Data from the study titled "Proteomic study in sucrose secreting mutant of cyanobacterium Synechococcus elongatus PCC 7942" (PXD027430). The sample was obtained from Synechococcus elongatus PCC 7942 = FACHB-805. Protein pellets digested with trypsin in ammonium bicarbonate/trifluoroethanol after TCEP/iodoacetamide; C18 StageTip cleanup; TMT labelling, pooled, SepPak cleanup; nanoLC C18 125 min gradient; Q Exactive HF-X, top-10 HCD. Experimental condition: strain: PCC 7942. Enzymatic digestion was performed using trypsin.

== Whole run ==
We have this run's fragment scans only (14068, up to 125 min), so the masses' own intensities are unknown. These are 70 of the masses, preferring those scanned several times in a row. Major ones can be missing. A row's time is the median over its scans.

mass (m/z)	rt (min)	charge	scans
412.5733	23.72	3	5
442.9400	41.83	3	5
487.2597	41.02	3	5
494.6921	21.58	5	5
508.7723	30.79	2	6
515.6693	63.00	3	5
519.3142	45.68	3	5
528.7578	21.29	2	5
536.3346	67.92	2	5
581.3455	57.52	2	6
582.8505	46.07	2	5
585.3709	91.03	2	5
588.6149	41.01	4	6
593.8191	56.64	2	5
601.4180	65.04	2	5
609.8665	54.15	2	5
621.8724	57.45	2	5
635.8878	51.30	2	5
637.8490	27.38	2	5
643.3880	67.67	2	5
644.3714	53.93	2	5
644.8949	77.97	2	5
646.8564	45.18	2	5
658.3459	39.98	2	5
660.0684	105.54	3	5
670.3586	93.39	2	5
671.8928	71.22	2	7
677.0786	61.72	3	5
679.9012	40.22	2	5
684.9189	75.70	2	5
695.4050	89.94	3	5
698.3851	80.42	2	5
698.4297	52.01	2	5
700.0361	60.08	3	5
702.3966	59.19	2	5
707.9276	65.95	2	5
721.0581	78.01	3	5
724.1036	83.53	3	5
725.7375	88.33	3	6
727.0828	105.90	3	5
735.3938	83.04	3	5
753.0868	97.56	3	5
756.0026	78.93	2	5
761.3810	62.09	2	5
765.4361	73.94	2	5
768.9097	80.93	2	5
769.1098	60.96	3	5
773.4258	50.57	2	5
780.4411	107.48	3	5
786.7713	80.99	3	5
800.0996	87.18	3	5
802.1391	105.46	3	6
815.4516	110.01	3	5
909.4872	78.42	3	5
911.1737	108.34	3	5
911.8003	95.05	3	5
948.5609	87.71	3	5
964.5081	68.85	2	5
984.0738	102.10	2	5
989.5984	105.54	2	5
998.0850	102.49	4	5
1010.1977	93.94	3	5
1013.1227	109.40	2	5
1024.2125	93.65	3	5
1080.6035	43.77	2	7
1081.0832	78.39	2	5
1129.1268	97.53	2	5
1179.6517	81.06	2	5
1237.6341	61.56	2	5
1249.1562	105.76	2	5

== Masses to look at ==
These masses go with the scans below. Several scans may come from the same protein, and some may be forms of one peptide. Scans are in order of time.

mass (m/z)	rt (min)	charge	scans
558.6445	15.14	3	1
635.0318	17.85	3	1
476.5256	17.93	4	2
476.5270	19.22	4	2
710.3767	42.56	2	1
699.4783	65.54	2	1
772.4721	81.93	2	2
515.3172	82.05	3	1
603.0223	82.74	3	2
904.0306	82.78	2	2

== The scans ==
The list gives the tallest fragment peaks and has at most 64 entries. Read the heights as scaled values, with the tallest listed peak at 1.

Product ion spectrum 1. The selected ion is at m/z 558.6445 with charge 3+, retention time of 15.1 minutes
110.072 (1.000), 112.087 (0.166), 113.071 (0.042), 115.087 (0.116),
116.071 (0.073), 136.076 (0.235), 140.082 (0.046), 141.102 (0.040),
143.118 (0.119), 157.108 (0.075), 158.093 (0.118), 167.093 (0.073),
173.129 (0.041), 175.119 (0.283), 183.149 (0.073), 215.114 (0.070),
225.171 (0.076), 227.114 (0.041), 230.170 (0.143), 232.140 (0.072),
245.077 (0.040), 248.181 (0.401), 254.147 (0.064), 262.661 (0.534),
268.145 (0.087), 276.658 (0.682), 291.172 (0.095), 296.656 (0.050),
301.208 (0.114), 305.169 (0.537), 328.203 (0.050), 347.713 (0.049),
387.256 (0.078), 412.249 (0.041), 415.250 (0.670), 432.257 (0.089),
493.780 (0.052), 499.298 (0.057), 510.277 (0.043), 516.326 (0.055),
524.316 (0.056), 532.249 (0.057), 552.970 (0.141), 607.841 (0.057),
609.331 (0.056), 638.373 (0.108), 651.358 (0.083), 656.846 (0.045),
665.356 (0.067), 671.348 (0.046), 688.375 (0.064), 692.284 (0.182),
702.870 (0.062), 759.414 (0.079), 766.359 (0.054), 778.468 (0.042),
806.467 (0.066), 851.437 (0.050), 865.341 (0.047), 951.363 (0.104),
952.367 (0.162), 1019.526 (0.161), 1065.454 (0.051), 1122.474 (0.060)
Best hit: RLTQRPAYQQSIGR (99%)
From: Glutathione S-transferase (Synpcc7942_1256, Q31NT3)
Fragment assignments: 112.087 imm(R-NH3), 136.076 imm(Y), 157.108 y1-H2O, 158.093 y1-NH3, 175.119 y1, 215.114 y2-NH3, 232.140 y2, 328.203 b5++, 412.249 b7++, 432.257 y4, 493.780 b8++, 499.298 b4, 552.970 precursor-NH3+++, 638.373 b5-NH3, 656.846 b11-NH3++, 665.356 b11++, 671.348 y6-NH3, 688.375 y6, 702.870 y12++, 759.414 y13++, 806.467 b7-NH3, 851.437 y7, 1019.526 y9

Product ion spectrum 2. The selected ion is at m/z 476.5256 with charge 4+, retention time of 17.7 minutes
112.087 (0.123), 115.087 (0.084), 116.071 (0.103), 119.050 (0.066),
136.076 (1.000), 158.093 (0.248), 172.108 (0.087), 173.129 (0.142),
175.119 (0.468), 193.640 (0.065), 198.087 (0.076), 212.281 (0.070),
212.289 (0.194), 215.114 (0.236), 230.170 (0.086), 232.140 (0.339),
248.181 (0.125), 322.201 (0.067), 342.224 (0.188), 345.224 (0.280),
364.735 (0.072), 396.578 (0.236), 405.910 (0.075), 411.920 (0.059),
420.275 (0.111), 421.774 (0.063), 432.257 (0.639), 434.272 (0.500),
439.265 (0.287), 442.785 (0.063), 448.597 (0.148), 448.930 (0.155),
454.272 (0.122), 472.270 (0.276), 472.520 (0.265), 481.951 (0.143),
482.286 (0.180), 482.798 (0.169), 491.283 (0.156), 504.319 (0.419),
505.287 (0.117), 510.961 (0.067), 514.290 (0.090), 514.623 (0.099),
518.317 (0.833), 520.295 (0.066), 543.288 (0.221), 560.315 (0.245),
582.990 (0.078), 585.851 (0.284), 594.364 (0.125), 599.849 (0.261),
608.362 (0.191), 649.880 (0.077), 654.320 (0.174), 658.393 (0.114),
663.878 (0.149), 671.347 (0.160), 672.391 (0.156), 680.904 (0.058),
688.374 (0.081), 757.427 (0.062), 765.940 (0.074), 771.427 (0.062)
Relative to scan 1, the neutral mass is about 229.16 Da heavier. The peaks in common include scan 1's y1, y2, y4 and y6. Shifted by that mass, divided by the ion's charge: scan 1's b5++ to 442.785, b8++ to 608.362.
Best hit: [TMT6plex]-RLTQRPAYQQSIGR (99%)
From: Glutathione S-transferase (Synpcc7942_1256, Q31NT3)
Fragment assignments: 112.087 imm(R-NH3), 136.076 imm(Y), 158.093 y1-NH3, 175.119 y1, 193.640 b1++, 215.114 y2-NH3, 230.170 cleaved tag, 232.140 y2, 345.224 y3, 364.735 b4++, 405.910 b8+++, 432.257 y4, 434.272 b5-NH3++, 442.785 b5++, 448.597 b9+++, 448.930 b9+++ iso1, 472.270 precursor-NH3++++, 472.520 precursor-NH3++++ iso1, 482.798 b6-NH3++, 491.283 b10+++, 518.317 b7-NH3++, 520.295 b11+++, 543.288 y5-NH3, 560.315 y5, 599.849 b8-NH3++, 608.362 b8++, 663.878 b9-NH3++, 671.347 y6-NH3, 672.391 b9++, 688.374 y6, 771.427 b11-NH3++

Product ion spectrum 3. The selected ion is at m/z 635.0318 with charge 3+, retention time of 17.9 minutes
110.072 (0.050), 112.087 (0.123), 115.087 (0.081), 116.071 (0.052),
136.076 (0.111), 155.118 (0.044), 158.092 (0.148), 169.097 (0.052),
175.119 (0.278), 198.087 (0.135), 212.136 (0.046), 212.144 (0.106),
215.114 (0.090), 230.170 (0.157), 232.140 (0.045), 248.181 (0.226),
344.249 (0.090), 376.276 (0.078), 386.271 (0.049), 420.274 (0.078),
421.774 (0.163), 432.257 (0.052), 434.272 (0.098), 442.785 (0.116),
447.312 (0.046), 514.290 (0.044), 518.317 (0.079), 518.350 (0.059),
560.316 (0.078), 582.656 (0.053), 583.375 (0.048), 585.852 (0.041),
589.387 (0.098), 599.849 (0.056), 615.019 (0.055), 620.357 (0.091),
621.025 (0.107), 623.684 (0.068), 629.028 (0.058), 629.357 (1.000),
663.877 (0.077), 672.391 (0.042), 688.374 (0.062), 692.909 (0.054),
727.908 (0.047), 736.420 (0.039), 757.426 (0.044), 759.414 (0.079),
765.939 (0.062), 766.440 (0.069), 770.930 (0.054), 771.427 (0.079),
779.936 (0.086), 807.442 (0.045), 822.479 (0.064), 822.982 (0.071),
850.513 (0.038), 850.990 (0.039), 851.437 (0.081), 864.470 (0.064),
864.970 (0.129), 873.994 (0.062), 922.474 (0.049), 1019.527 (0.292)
Same neutral mass as scan 2, in a different charge state and at about the same time. Recurring here: that scan's b5++, b9++, y1, y2, y4, y5 and y6.
Best hit: [TMT6plex]-RLTQRPAYQQSIGR (99%)
From: Glutathione S-transferase (Synpcc7942_1256, Q31NT3)
Fragment assignments: 112.087 imm(R-NH3), 136.076 imm(Y), 158.092 y1-NH3, 169.097 internal PA, 175.119 y1, 215.114 y2-NH3, 230.170 cleaved tag, 232.140 y2, 386.271 b1, 432.257 y4, 434.272 b5-NH3++, 442.785 b5++, 518.317 b7-NH3++, 560.316 y5, 583.375 b3-NH3, 599.849 b8-NH3++, 629.028 precursor-H2O+++, 629.357 precursor-NH3+++, 663.877 b9-NH3++, 672.391 b9++, 688.374 y6, 727.908 b10-NH3++, 736.420 b10++, 759.414 y13++, 770.930 b11-H2O++, 771.427 b11-NH3++, 779.936 b11++, 851.437 y7, 922.474 y8, 1019.527 y9

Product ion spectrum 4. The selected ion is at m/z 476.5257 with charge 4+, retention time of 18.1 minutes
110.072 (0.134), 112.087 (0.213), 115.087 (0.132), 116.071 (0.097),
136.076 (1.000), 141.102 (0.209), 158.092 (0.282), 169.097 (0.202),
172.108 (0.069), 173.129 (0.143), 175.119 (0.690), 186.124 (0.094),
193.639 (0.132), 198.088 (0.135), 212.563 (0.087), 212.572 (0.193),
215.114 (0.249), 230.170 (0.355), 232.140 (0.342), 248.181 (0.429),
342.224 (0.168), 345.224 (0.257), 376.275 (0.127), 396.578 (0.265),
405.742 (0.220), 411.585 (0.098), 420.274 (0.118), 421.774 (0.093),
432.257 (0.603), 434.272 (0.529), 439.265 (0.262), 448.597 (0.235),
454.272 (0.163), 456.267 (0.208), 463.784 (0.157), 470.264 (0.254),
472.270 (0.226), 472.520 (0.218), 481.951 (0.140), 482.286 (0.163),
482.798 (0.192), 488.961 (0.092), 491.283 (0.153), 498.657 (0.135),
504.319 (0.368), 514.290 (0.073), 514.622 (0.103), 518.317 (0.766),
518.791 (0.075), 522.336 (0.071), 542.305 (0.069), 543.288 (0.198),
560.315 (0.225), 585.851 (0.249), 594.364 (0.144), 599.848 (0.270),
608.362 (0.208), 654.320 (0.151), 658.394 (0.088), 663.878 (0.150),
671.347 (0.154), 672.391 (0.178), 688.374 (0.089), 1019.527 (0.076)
Same neutral mass as scan 3, in a different charge state and at about the same time. Shared peaks include scan 3's b9++, y1, y2, y4, y5, y6 and y9.
Best hit: [TMT6plex]-RLTQRPAYQQSIGR (99%)
From: Glutathione S-transferase (Synpcc7942_1256, Q31NT3)
Fragment assignments: 112.087 imm(R-NH3), 136.076 imm(Y), 141.102 internal PA-CO, 158.092 y1-NH3, 169.097 internal PA, 175.119 y1, 193.639 b1++, 215.114 y2-NH3, 230.170 cleaved tag, 232.140 y2, 345.224 y3, 432.257 y4, 434.272 b5-NH3++, 448.597 b9+++, 472.270 precursor-NH3++++, 472.520 precursor-NH3++++ iso1, 482.798 b6-NH3++, 491.283 b10+++, 518.317 b7-NH3++, 542.305 y5-H2O, 543.288 y5-NH3, 560.315 y5, 599.848 b8-NH3++, 608.362 b8++, 663.878 b9-NH3++, 671.347 y6-NH3, 672.391 b9++, 688.374 y6, 1019.527 y9

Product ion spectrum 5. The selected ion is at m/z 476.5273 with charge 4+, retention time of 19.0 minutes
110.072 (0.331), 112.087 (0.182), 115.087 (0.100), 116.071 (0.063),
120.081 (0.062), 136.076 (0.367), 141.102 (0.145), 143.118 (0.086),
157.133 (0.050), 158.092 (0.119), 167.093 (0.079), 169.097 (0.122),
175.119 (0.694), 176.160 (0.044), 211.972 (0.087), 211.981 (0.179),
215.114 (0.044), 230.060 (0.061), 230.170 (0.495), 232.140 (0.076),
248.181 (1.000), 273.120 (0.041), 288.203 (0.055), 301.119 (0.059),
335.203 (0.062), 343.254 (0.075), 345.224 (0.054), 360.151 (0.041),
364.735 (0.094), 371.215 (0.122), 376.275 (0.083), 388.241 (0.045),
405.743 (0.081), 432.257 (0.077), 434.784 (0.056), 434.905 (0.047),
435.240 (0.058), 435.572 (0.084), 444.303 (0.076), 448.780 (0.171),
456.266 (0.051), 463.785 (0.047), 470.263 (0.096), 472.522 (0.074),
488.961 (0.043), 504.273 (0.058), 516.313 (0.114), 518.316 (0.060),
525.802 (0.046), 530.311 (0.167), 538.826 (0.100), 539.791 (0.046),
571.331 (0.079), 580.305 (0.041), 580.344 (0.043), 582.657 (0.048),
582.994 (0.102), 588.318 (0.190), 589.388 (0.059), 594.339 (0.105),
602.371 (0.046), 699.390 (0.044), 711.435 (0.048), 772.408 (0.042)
Best hit: [TMT6plex]-LTQRPAYQQSIGRR (99%)
From: Glutathione S-transferase (Synpcc7942_1256, Q31NT3)
Fragment assignments: 112.087 imm(R-NH3), 136.076 imm(Y), 158.092 y1-NH3, 175.119 y1, 230.170 cleaved tag, 343.254 b1, 364.735 b4++, 371.215 y3-NH3, 388.241 y3, 444.303 b2, 448.780 b6++, 504.273 y8++, 530.311 b7++, 539.791 y9++, 571.331 y5-NH3, 588.318 y10++, 594.339 b8++, 699.390 y6-NH3, 711.435 b4-NH3, 772.408 y13-NH3++

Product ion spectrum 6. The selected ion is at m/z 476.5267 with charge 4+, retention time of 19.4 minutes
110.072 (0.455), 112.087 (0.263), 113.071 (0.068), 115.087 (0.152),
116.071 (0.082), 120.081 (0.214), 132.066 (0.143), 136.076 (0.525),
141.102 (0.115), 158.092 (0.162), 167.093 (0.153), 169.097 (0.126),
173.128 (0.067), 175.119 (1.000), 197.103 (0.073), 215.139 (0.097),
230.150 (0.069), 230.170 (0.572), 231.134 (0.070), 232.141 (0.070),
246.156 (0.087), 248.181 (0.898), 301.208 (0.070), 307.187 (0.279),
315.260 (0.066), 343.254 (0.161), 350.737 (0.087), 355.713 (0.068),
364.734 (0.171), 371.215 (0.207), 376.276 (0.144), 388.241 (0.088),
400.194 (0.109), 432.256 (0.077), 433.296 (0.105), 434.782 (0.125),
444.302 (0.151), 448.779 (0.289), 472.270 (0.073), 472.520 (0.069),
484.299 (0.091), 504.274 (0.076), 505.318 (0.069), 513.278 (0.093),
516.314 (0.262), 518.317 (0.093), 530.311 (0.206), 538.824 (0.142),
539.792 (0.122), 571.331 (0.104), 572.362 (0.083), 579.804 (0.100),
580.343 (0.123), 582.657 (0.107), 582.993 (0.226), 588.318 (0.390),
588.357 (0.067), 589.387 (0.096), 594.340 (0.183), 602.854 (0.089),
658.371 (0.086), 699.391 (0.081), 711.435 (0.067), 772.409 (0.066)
The same precursor as scan 5 and at about the same time. Recurring here: scan 5's b6++, b7++, b8++, y1, y3, y8++, y9++ and y10++.
Best hit: [TMT6plex]-LTQRPAYQQSIGRR (99%)
From: Glutathione S-transferase (Synpcc7942_1256, Q31NT3)
Fragment assignments: 112.087 imm(R-NH3), 136.076 imm(Y), 141.102 internal PA-CO, 158.092 y1-NH3, 169.097 internal PA, 175.119 y1, 230.170 cleaved tag, 315.260 a1, 343.254 b1, 364.734 b4++, 371.215 y3-NH3, 388.241 y3, 444.302 b2, 448.779 b6++, 472.270 precursor-NH3++++, 472.520 precursor-NH3++++ iso1, 484.299 y4-NH3, 504.274 y8++, 530.311 b7++, 539.792 y9++, 571.331 y5-NH3, 572.362 b3, 579.804 y10-NH3++, 588.318 y10++, 588.357 y5, 594.340 b8++, 658.371 b9++, 699.391 y6-NH3, 711.435 b4-NH3, 772.409 y13-NH3++

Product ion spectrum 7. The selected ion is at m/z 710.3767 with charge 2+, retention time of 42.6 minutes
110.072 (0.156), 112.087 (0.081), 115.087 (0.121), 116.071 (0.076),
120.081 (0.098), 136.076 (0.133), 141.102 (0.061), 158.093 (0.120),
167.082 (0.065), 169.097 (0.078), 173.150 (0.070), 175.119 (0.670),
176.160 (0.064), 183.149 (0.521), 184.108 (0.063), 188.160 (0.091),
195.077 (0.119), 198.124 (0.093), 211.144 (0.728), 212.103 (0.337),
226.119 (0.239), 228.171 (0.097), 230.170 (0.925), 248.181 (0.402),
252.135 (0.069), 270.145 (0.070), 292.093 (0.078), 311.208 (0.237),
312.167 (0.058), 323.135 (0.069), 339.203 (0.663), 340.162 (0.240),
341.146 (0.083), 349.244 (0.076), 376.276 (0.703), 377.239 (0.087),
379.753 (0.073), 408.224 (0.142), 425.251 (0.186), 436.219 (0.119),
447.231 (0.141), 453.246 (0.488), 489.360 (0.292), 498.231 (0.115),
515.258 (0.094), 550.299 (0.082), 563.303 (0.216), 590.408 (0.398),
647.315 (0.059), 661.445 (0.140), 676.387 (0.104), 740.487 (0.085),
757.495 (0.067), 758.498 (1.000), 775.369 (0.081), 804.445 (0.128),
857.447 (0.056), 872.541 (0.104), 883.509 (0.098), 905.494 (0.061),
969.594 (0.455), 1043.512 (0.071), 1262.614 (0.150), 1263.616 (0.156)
Best hit: [TMT6plex]-FGELQTPQDR (90%)
From: Glutathione S-transferase (Synpcc7942_1256, Q31NT3)
Fragment assignments: 112.087 imm(R-NH3), 120.081 imm(F), 158.093 y1-NH3, 175.119 y1, 230.170 cleaved tag, 349.244 a1, 377.239 b1, 498.231 y4-NH3, 515.258 y4, 563.303 b3, 676.387 b4, 804.445 b5, 857.447 y7, 905.494 b6, 1043.512 y9

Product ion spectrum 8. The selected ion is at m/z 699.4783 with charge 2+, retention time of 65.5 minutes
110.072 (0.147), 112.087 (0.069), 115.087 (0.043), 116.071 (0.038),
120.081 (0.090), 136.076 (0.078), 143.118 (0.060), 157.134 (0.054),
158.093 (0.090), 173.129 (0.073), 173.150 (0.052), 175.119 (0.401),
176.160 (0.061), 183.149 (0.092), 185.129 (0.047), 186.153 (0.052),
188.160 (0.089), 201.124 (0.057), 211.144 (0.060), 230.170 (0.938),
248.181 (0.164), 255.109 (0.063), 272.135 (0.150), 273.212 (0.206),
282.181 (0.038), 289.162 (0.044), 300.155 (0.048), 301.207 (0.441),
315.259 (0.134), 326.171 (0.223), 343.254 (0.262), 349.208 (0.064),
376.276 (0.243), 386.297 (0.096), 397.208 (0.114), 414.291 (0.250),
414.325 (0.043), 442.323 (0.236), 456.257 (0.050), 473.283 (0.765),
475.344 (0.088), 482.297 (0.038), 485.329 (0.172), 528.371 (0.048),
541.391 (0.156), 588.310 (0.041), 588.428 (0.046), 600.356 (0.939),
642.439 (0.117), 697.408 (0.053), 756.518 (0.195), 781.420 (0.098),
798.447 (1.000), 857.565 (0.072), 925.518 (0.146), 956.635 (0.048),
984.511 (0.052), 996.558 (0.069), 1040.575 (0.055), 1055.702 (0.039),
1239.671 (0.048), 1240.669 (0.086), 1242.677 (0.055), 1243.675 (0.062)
Best hit: [TMT6plex]-LVVTPALVK[TMT6plex] (99%)
From: Adaptive-response sensory kinase SasA (sasA, Q06904)
Fragment assignments: 230.170 cleaved tag, 315.259 a1, 343.254 b1, 376.276 y1, 414.325 a2, 442.323 b2, 475.344 y2, 541.391 b3, 588.428 y3, 642.439 b4, 756.518 y5, 857.565 y6, 956.635 y7, 1055.702 y8
Probably co-isolated: [TMT6plex]-AIADPLDALNR [z=2] - 175.119 y1, 289.162 y2, 414.291 b2, 473.283 y4, 485.329 b3, 588.310 y5, 600.356 b4, 697.408 b5, 798.447 y7, 925.518 b7, 984.511 y9, 996.558 b8

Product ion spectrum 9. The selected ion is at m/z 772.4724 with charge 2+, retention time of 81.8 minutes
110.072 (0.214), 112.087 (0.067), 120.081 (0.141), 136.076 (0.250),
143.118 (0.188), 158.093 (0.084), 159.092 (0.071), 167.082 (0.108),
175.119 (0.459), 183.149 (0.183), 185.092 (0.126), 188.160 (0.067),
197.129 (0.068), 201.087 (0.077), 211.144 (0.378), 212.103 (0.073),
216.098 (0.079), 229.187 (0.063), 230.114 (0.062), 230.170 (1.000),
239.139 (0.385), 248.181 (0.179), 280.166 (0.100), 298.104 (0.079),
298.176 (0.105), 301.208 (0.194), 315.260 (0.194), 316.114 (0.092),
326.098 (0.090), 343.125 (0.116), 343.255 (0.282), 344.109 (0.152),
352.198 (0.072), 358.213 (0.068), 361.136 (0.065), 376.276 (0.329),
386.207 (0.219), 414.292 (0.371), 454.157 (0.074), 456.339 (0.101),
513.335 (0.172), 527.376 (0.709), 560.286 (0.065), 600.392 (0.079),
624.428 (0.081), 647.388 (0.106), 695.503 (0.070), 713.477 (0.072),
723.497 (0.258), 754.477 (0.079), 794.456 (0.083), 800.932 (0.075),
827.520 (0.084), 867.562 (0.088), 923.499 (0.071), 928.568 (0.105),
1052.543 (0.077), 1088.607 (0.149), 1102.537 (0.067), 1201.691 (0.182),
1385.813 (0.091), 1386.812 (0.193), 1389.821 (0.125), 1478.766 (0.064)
Best hit: [TMT6plex]-LLGSLNTLLSQR (99%)
From: Glutathione S-transferase (Synpcc7942_1256, Q31NT3)
Fragment assignments: 112.087 imm(R-NH3), 158.093 y1-NH3, 175.119 y1, 230.170 cleaved tag, 315.260 a1, 343.255 b1, 456.339 b2, 600.392 b4, 713.477 b5, 827.520 b6, 928.568 b7, 1088.607 y10, 1201.691 y11

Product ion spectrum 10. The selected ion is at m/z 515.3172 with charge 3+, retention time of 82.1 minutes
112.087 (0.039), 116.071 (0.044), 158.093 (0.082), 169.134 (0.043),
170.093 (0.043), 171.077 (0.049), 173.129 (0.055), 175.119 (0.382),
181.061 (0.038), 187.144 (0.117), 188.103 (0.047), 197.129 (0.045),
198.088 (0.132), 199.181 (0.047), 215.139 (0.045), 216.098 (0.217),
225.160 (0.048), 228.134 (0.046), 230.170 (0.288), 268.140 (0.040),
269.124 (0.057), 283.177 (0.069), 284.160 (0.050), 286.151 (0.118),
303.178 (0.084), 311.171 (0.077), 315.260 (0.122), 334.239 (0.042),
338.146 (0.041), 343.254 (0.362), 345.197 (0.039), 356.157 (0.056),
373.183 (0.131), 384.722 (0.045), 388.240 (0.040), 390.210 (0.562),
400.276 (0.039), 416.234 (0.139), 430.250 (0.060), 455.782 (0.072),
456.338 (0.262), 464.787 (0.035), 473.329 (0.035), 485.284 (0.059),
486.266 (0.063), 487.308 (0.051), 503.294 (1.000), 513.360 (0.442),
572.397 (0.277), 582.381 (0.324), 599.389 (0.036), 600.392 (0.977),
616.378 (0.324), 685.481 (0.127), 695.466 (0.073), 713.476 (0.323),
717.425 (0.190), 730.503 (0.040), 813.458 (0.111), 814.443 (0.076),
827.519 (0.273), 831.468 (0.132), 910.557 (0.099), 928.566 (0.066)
The same neutral mass as scan 9, at another charge and at about the same time. The peaks in common include that scan's b1, b2, b4, b5, b6, b7 and y1.
Best hit: [TMT6plex]-LLGSLNTLLSQR (99%)
From: Glutathione S-transferase (Synpcc7942_1256, Q31NT3)
Fragment assignments: 112.087 imm(R-NH3), 158.093 y1-NH3, 175.119 y1, 187.144 internal TL-CO, 188.103 internal NT-CO, 197.129 internal TL-H2O, 198.088 internal NT-H2O, 215.139 internal TL, 216.098 internal NT, 228.134 internal LN, 230.170 cleaved tag, 286.151 y2-NH3, 303.178 y2, 315.260 a1, 343.254 b1, 373.183 y3-NH3, 390.210 y3, 416.234 y7++, 456.338 b2, 485.284 y4-H2O, 486.266 y4-NH3, 503.294 y4, 513.360 b3, 572.397 a4, 582.381 b4-H2O, 600.392 b4, 616.378 y5, 685.481 a5, 695.466 b5-H2O, 713.476 b5, 717.425 y6, 813.458 y7-H2O, 814.443 y7-NH3, 827.519 b6, 831.468 y7, 910.557 b7-H2O, 928.566 b7

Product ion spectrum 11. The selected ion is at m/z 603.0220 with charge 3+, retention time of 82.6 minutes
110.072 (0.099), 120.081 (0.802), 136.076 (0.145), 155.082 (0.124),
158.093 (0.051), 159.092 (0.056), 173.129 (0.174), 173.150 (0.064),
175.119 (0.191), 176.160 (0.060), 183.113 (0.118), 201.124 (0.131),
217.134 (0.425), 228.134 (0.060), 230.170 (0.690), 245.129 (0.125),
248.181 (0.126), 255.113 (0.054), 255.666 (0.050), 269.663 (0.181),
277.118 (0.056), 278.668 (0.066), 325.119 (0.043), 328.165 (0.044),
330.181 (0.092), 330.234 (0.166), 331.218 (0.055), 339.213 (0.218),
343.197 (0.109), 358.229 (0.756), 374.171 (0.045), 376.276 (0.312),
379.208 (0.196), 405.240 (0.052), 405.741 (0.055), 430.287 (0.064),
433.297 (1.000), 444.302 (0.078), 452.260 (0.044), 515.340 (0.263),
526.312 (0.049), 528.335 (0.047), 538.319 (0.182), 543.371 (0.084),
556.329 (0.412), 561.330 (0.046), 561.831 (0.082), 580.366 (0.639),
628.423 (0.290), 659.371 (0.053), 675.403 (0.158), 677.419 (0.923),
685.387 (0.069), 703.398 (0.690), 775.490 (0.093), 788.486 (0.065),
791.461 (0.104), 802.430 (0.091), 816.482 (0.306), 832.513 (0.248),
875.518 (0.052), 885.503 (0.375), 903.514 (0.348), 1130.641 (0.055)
Best hit: [TMT6plex]-QPTFLSLNPFGK[TMT6plex] (99%)
From: Glutathione S-transferase (Synpcc7942_1256, Q31NT3)
Fragment assignments: 120.081 imm(F), 173.129 internal LS-CO, 183.113 internal LS-H2O, 201.124 internal LS, 217.134 internal PF-CO, 228.134 internal LN, 230.170 cleaved tag, 245.129 internal PF, 330.234 a1, 339.213 y4++, 358.229 b1, 376.276 y1, 433.297 y2, 528.335 a3, 538.319 b3-H2O, 556.329 b3, 580.366 y3, 675.403 a4, 677.419 y4, 685.387 b4-H2O, 703.398 b4, 788.486 a5, 791.461 y5, 816.482 b5, 875.518 a6, 885.503 b6-H2O, 903.514 b6, 1130.641 b8

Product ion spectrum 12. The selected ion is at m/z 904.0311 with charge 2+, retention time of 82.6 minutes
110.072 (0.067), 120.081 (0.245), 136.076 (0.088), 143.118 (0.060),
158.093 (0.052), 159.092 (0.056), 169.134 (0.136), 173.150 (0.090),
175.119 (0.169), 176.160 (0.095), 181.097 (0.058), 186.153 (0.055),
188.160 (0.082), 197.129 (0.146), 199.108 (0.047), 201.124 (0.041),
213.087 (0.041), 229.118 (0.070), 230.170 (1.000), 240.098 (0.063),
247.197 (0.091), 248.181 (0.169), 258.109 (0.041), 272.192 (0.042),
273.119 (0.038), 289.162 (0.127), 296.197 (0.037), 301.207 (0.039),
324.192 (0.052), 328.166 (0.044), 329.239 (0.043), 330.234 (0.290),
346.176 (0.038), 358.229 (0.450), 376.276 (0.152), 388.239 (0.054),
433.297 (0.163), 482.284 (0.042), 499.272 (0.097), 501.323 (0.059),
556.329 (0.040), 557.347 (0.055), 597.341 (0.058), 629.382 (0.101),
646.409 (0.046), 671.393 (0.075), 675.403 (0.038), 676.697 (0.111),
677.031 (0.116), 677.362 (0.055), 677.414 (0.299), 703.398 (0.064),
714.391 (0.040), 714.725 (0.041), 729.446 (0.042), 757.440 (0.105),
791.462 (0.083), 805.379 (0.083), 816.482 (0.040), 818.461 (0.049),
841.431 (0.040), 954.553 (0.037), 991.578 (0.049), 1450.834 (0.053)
Same neutral mass as scan 11, at another charge and at about the same time. Recurring here: that scan's b1, b3, b4, b5, y1, y2, y4 and y5.
Best hit: [TMT6plex]-QPTFLSLNPFGK[TMT6plex] (99%)
From: Glutathione S-transferase (Synpcc7942_1256, Q31NT3)
Fragment assignments: 120.081 imm(F), 230.170 cleaved tag, 328.166 internal PTF-H2O, 330.234 a1, 346.176 internal PTF, 358.229 b1, 376.276 y1, 433.297 y2, 556.329 b3, 675.403 a4, 677.414 y4, 703.398 b4, 791.462 y5, 816.482 b5, 991.578 y7

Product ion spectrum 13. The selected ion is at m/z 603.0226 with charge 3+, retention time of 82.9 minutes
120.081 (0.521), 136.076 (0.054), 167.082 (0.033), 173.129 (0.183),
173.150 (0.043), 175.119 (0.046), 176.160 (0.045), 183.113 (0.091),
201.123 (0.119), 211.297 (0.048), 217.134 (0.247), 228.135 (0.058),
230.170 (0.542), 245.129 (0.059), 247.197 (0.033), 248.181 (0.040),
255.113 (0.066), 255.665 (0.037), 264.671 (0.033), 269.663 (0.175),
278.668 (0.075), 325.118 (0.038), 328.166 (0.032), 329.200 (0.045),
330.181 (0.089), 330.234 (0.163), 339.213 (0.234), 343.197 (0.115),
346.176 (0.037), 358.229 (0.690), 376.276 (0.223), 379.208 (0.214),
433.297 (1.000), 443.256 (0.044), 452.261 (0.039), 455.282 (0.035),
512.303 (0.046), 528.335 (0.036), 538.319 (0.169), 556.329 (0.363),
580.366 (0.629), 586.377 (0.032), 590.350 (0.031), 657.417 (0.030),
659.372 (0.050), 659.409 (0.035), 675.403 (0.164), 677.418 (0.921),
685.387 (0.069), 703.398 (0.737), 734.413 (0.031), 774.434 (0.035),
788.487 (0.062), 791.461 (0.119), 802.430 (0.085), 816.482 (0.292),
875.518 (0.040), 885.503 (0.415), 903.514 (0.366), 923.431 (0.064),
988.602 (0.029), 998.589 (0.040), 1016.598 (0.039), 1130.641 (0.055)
The same neutral mass as scan 12, at another charge and at about the same time. Shared peaks include that scan's b1, b3, b4, b5, y1, y2, y4 and y5.
Best hit: [TMT6plex]-QPTFLSLNPFGK[TMT6plex] (99%)
From: Glutathione S-transferase (Synpcc7942_1256, Q31NT3)
Fragment assignments: 120.081 imm(F), 173.129 internal LS-CO, 183.113 internal LS-H2O, 201.123 internal LS, 217.134 internal PF-CO, 228.135 internal LN, 230.170 cleaved tag, 245.129 internal PF, 328.166 internal PTF-H2O, 330.234 a1, 339.213 y4++, 346.176 internal PTF, 358.229 b1, 376.276 y1, 433.297 y2, 455.282 b2, 528.335 a3, 538.319 b3-H2O, 556.329 b3, 580.366 y3, 659.372 internal PTFLSL, 659.409 y4-H2O, 675.403 a4, 677.418 y4, 685.387 b4-H2O, 703.398 b4, 774.434 y5-NH3, 788.487 a5, 791.461 y5, 816.482 b5, 875.518 a6, 885.503 b6-H2O, 903.514 b6, 988.602 a7, 998.589 b7-H2O, 1016.598 b7, 1130.641 b8

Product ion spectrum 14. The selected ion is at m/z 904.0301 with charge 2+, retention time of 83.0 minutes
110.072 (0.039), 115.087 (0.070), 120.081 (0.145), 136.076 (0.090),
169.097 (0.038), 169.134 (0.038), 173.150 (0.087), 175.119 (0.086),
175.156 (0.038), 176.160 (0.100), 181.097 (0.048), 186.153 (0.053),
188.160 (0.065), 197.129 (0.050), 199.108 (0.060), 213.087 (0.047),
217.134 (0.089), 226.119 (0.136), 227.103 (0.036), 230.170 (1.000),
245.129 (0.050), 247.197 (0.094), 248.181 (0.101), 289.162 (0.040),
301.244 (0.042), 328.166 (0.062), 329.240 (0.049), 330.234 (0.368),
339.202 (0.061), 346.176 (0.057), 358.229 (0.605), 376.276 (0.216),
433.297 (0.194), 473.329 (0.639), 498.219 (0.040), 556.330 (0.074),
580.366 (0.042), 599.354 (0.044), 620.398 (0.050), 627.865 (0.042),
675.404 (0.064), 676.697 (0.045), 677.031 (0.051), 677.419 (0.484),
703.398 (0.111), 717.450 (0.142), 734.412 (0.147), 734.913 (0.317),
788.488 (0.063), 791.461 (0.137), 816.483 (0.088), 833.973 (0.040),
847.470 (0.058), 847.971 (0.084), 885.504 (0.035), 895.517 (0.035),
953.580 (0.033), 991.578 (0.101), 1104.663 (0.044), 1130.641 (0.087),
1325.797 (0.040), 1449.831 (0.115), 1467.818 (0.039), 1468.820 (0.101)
Same neutral mass as scan 13, in a different charge state and at about the same time. Recurring here: that scan's b4, b5, b8, y1, y2, y3, y4 and y5.
Best hit: [TMT6plex]-QPTFLSLNPFGK[TMT6plex] (99%)
From: Glutathione S-transferase (Synpcc7942_1256, Q31NT3)
Fragment assignments: 120.081 imm(F), 230.170 cleaved tag, 328.166 internal PTF-H2O, 330.234 a1, 346.176 internal PTF, 358.229 b1, 376.276 y1, 433.297 y2, 556.330 b3, 580.366 y3, 675.404 a4, 677.419 y4, 703.398 b4, 791.461 y5, 816.483 b5, 885.504 b6-H2O, 895.517 precursor-NH3++, 991.578 y7, 1104.663 y8, 1130.641 b8, 1449.831 y11
Probably co-isolated: [TMT6plex]-VGFRPALPEGVDPQLLAPFPK[TMT6plex] [z=3] - 473.329 y2, 620.398 y3, 717.450 y4, 788.488 y5, 1467.818 b12

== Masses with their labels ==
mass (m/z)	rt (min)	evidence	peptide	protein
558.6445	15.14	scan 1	RLTQRPAYQQSIGR	Glutathione S-transferase (Q31NT3)
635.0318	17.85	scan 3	[TMT6plex]-RLTQRPAYQQSIGR	Glutathione S-transferase (Q31NT3)
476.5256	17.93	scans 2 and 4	[TMT6plex]-RLTQRPAYQQSIGR	Glutathione S-transferase (Q31NT3)
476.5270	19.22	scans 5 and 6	[TMT6plex]-LTQRPAYQQSIGRR	Glutathione S-transferase (Q31NT3)
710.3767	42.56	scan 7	[TMT6plex]-FGELQTPQDR	Glutathione S-transferase (Q31NT3)
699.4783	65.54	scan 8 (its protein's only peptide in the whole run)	[TMT6plex]-LVVTPALVK[TMT6plex]	sasA (rests on one peptide)
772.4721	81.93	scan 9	[TMT6plex]-LLGSLNTLLSQR	Glutathione S-transferase (Q31NT3)
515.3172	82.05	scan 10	[TMT6plex]-LLGSLNTLLSQR	Glutathione S-transferase (Q31NT3)
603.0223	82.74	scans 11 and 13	[TMT6plex]-QPTFLSLNPFGK[TMT6plex]	Glutathione S-transferase (Q31NT3)
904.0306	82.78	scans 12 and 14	[TMT6plex]-QPTFLSLNPFGK[TMT6plex]	Glutathione S-transferase (Q31NT3)

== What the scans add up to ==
- Scans 1, 2, 3, 4, 5, 6, 7, 9, 10, 11, 12, 13 and 14: 5 peptides of Glutathione S-transferase (Synpcc7942_1256, Q31NT3). These scans cover residues 40-51, 76-85, 116-127 and 170-184 of its 184 residues.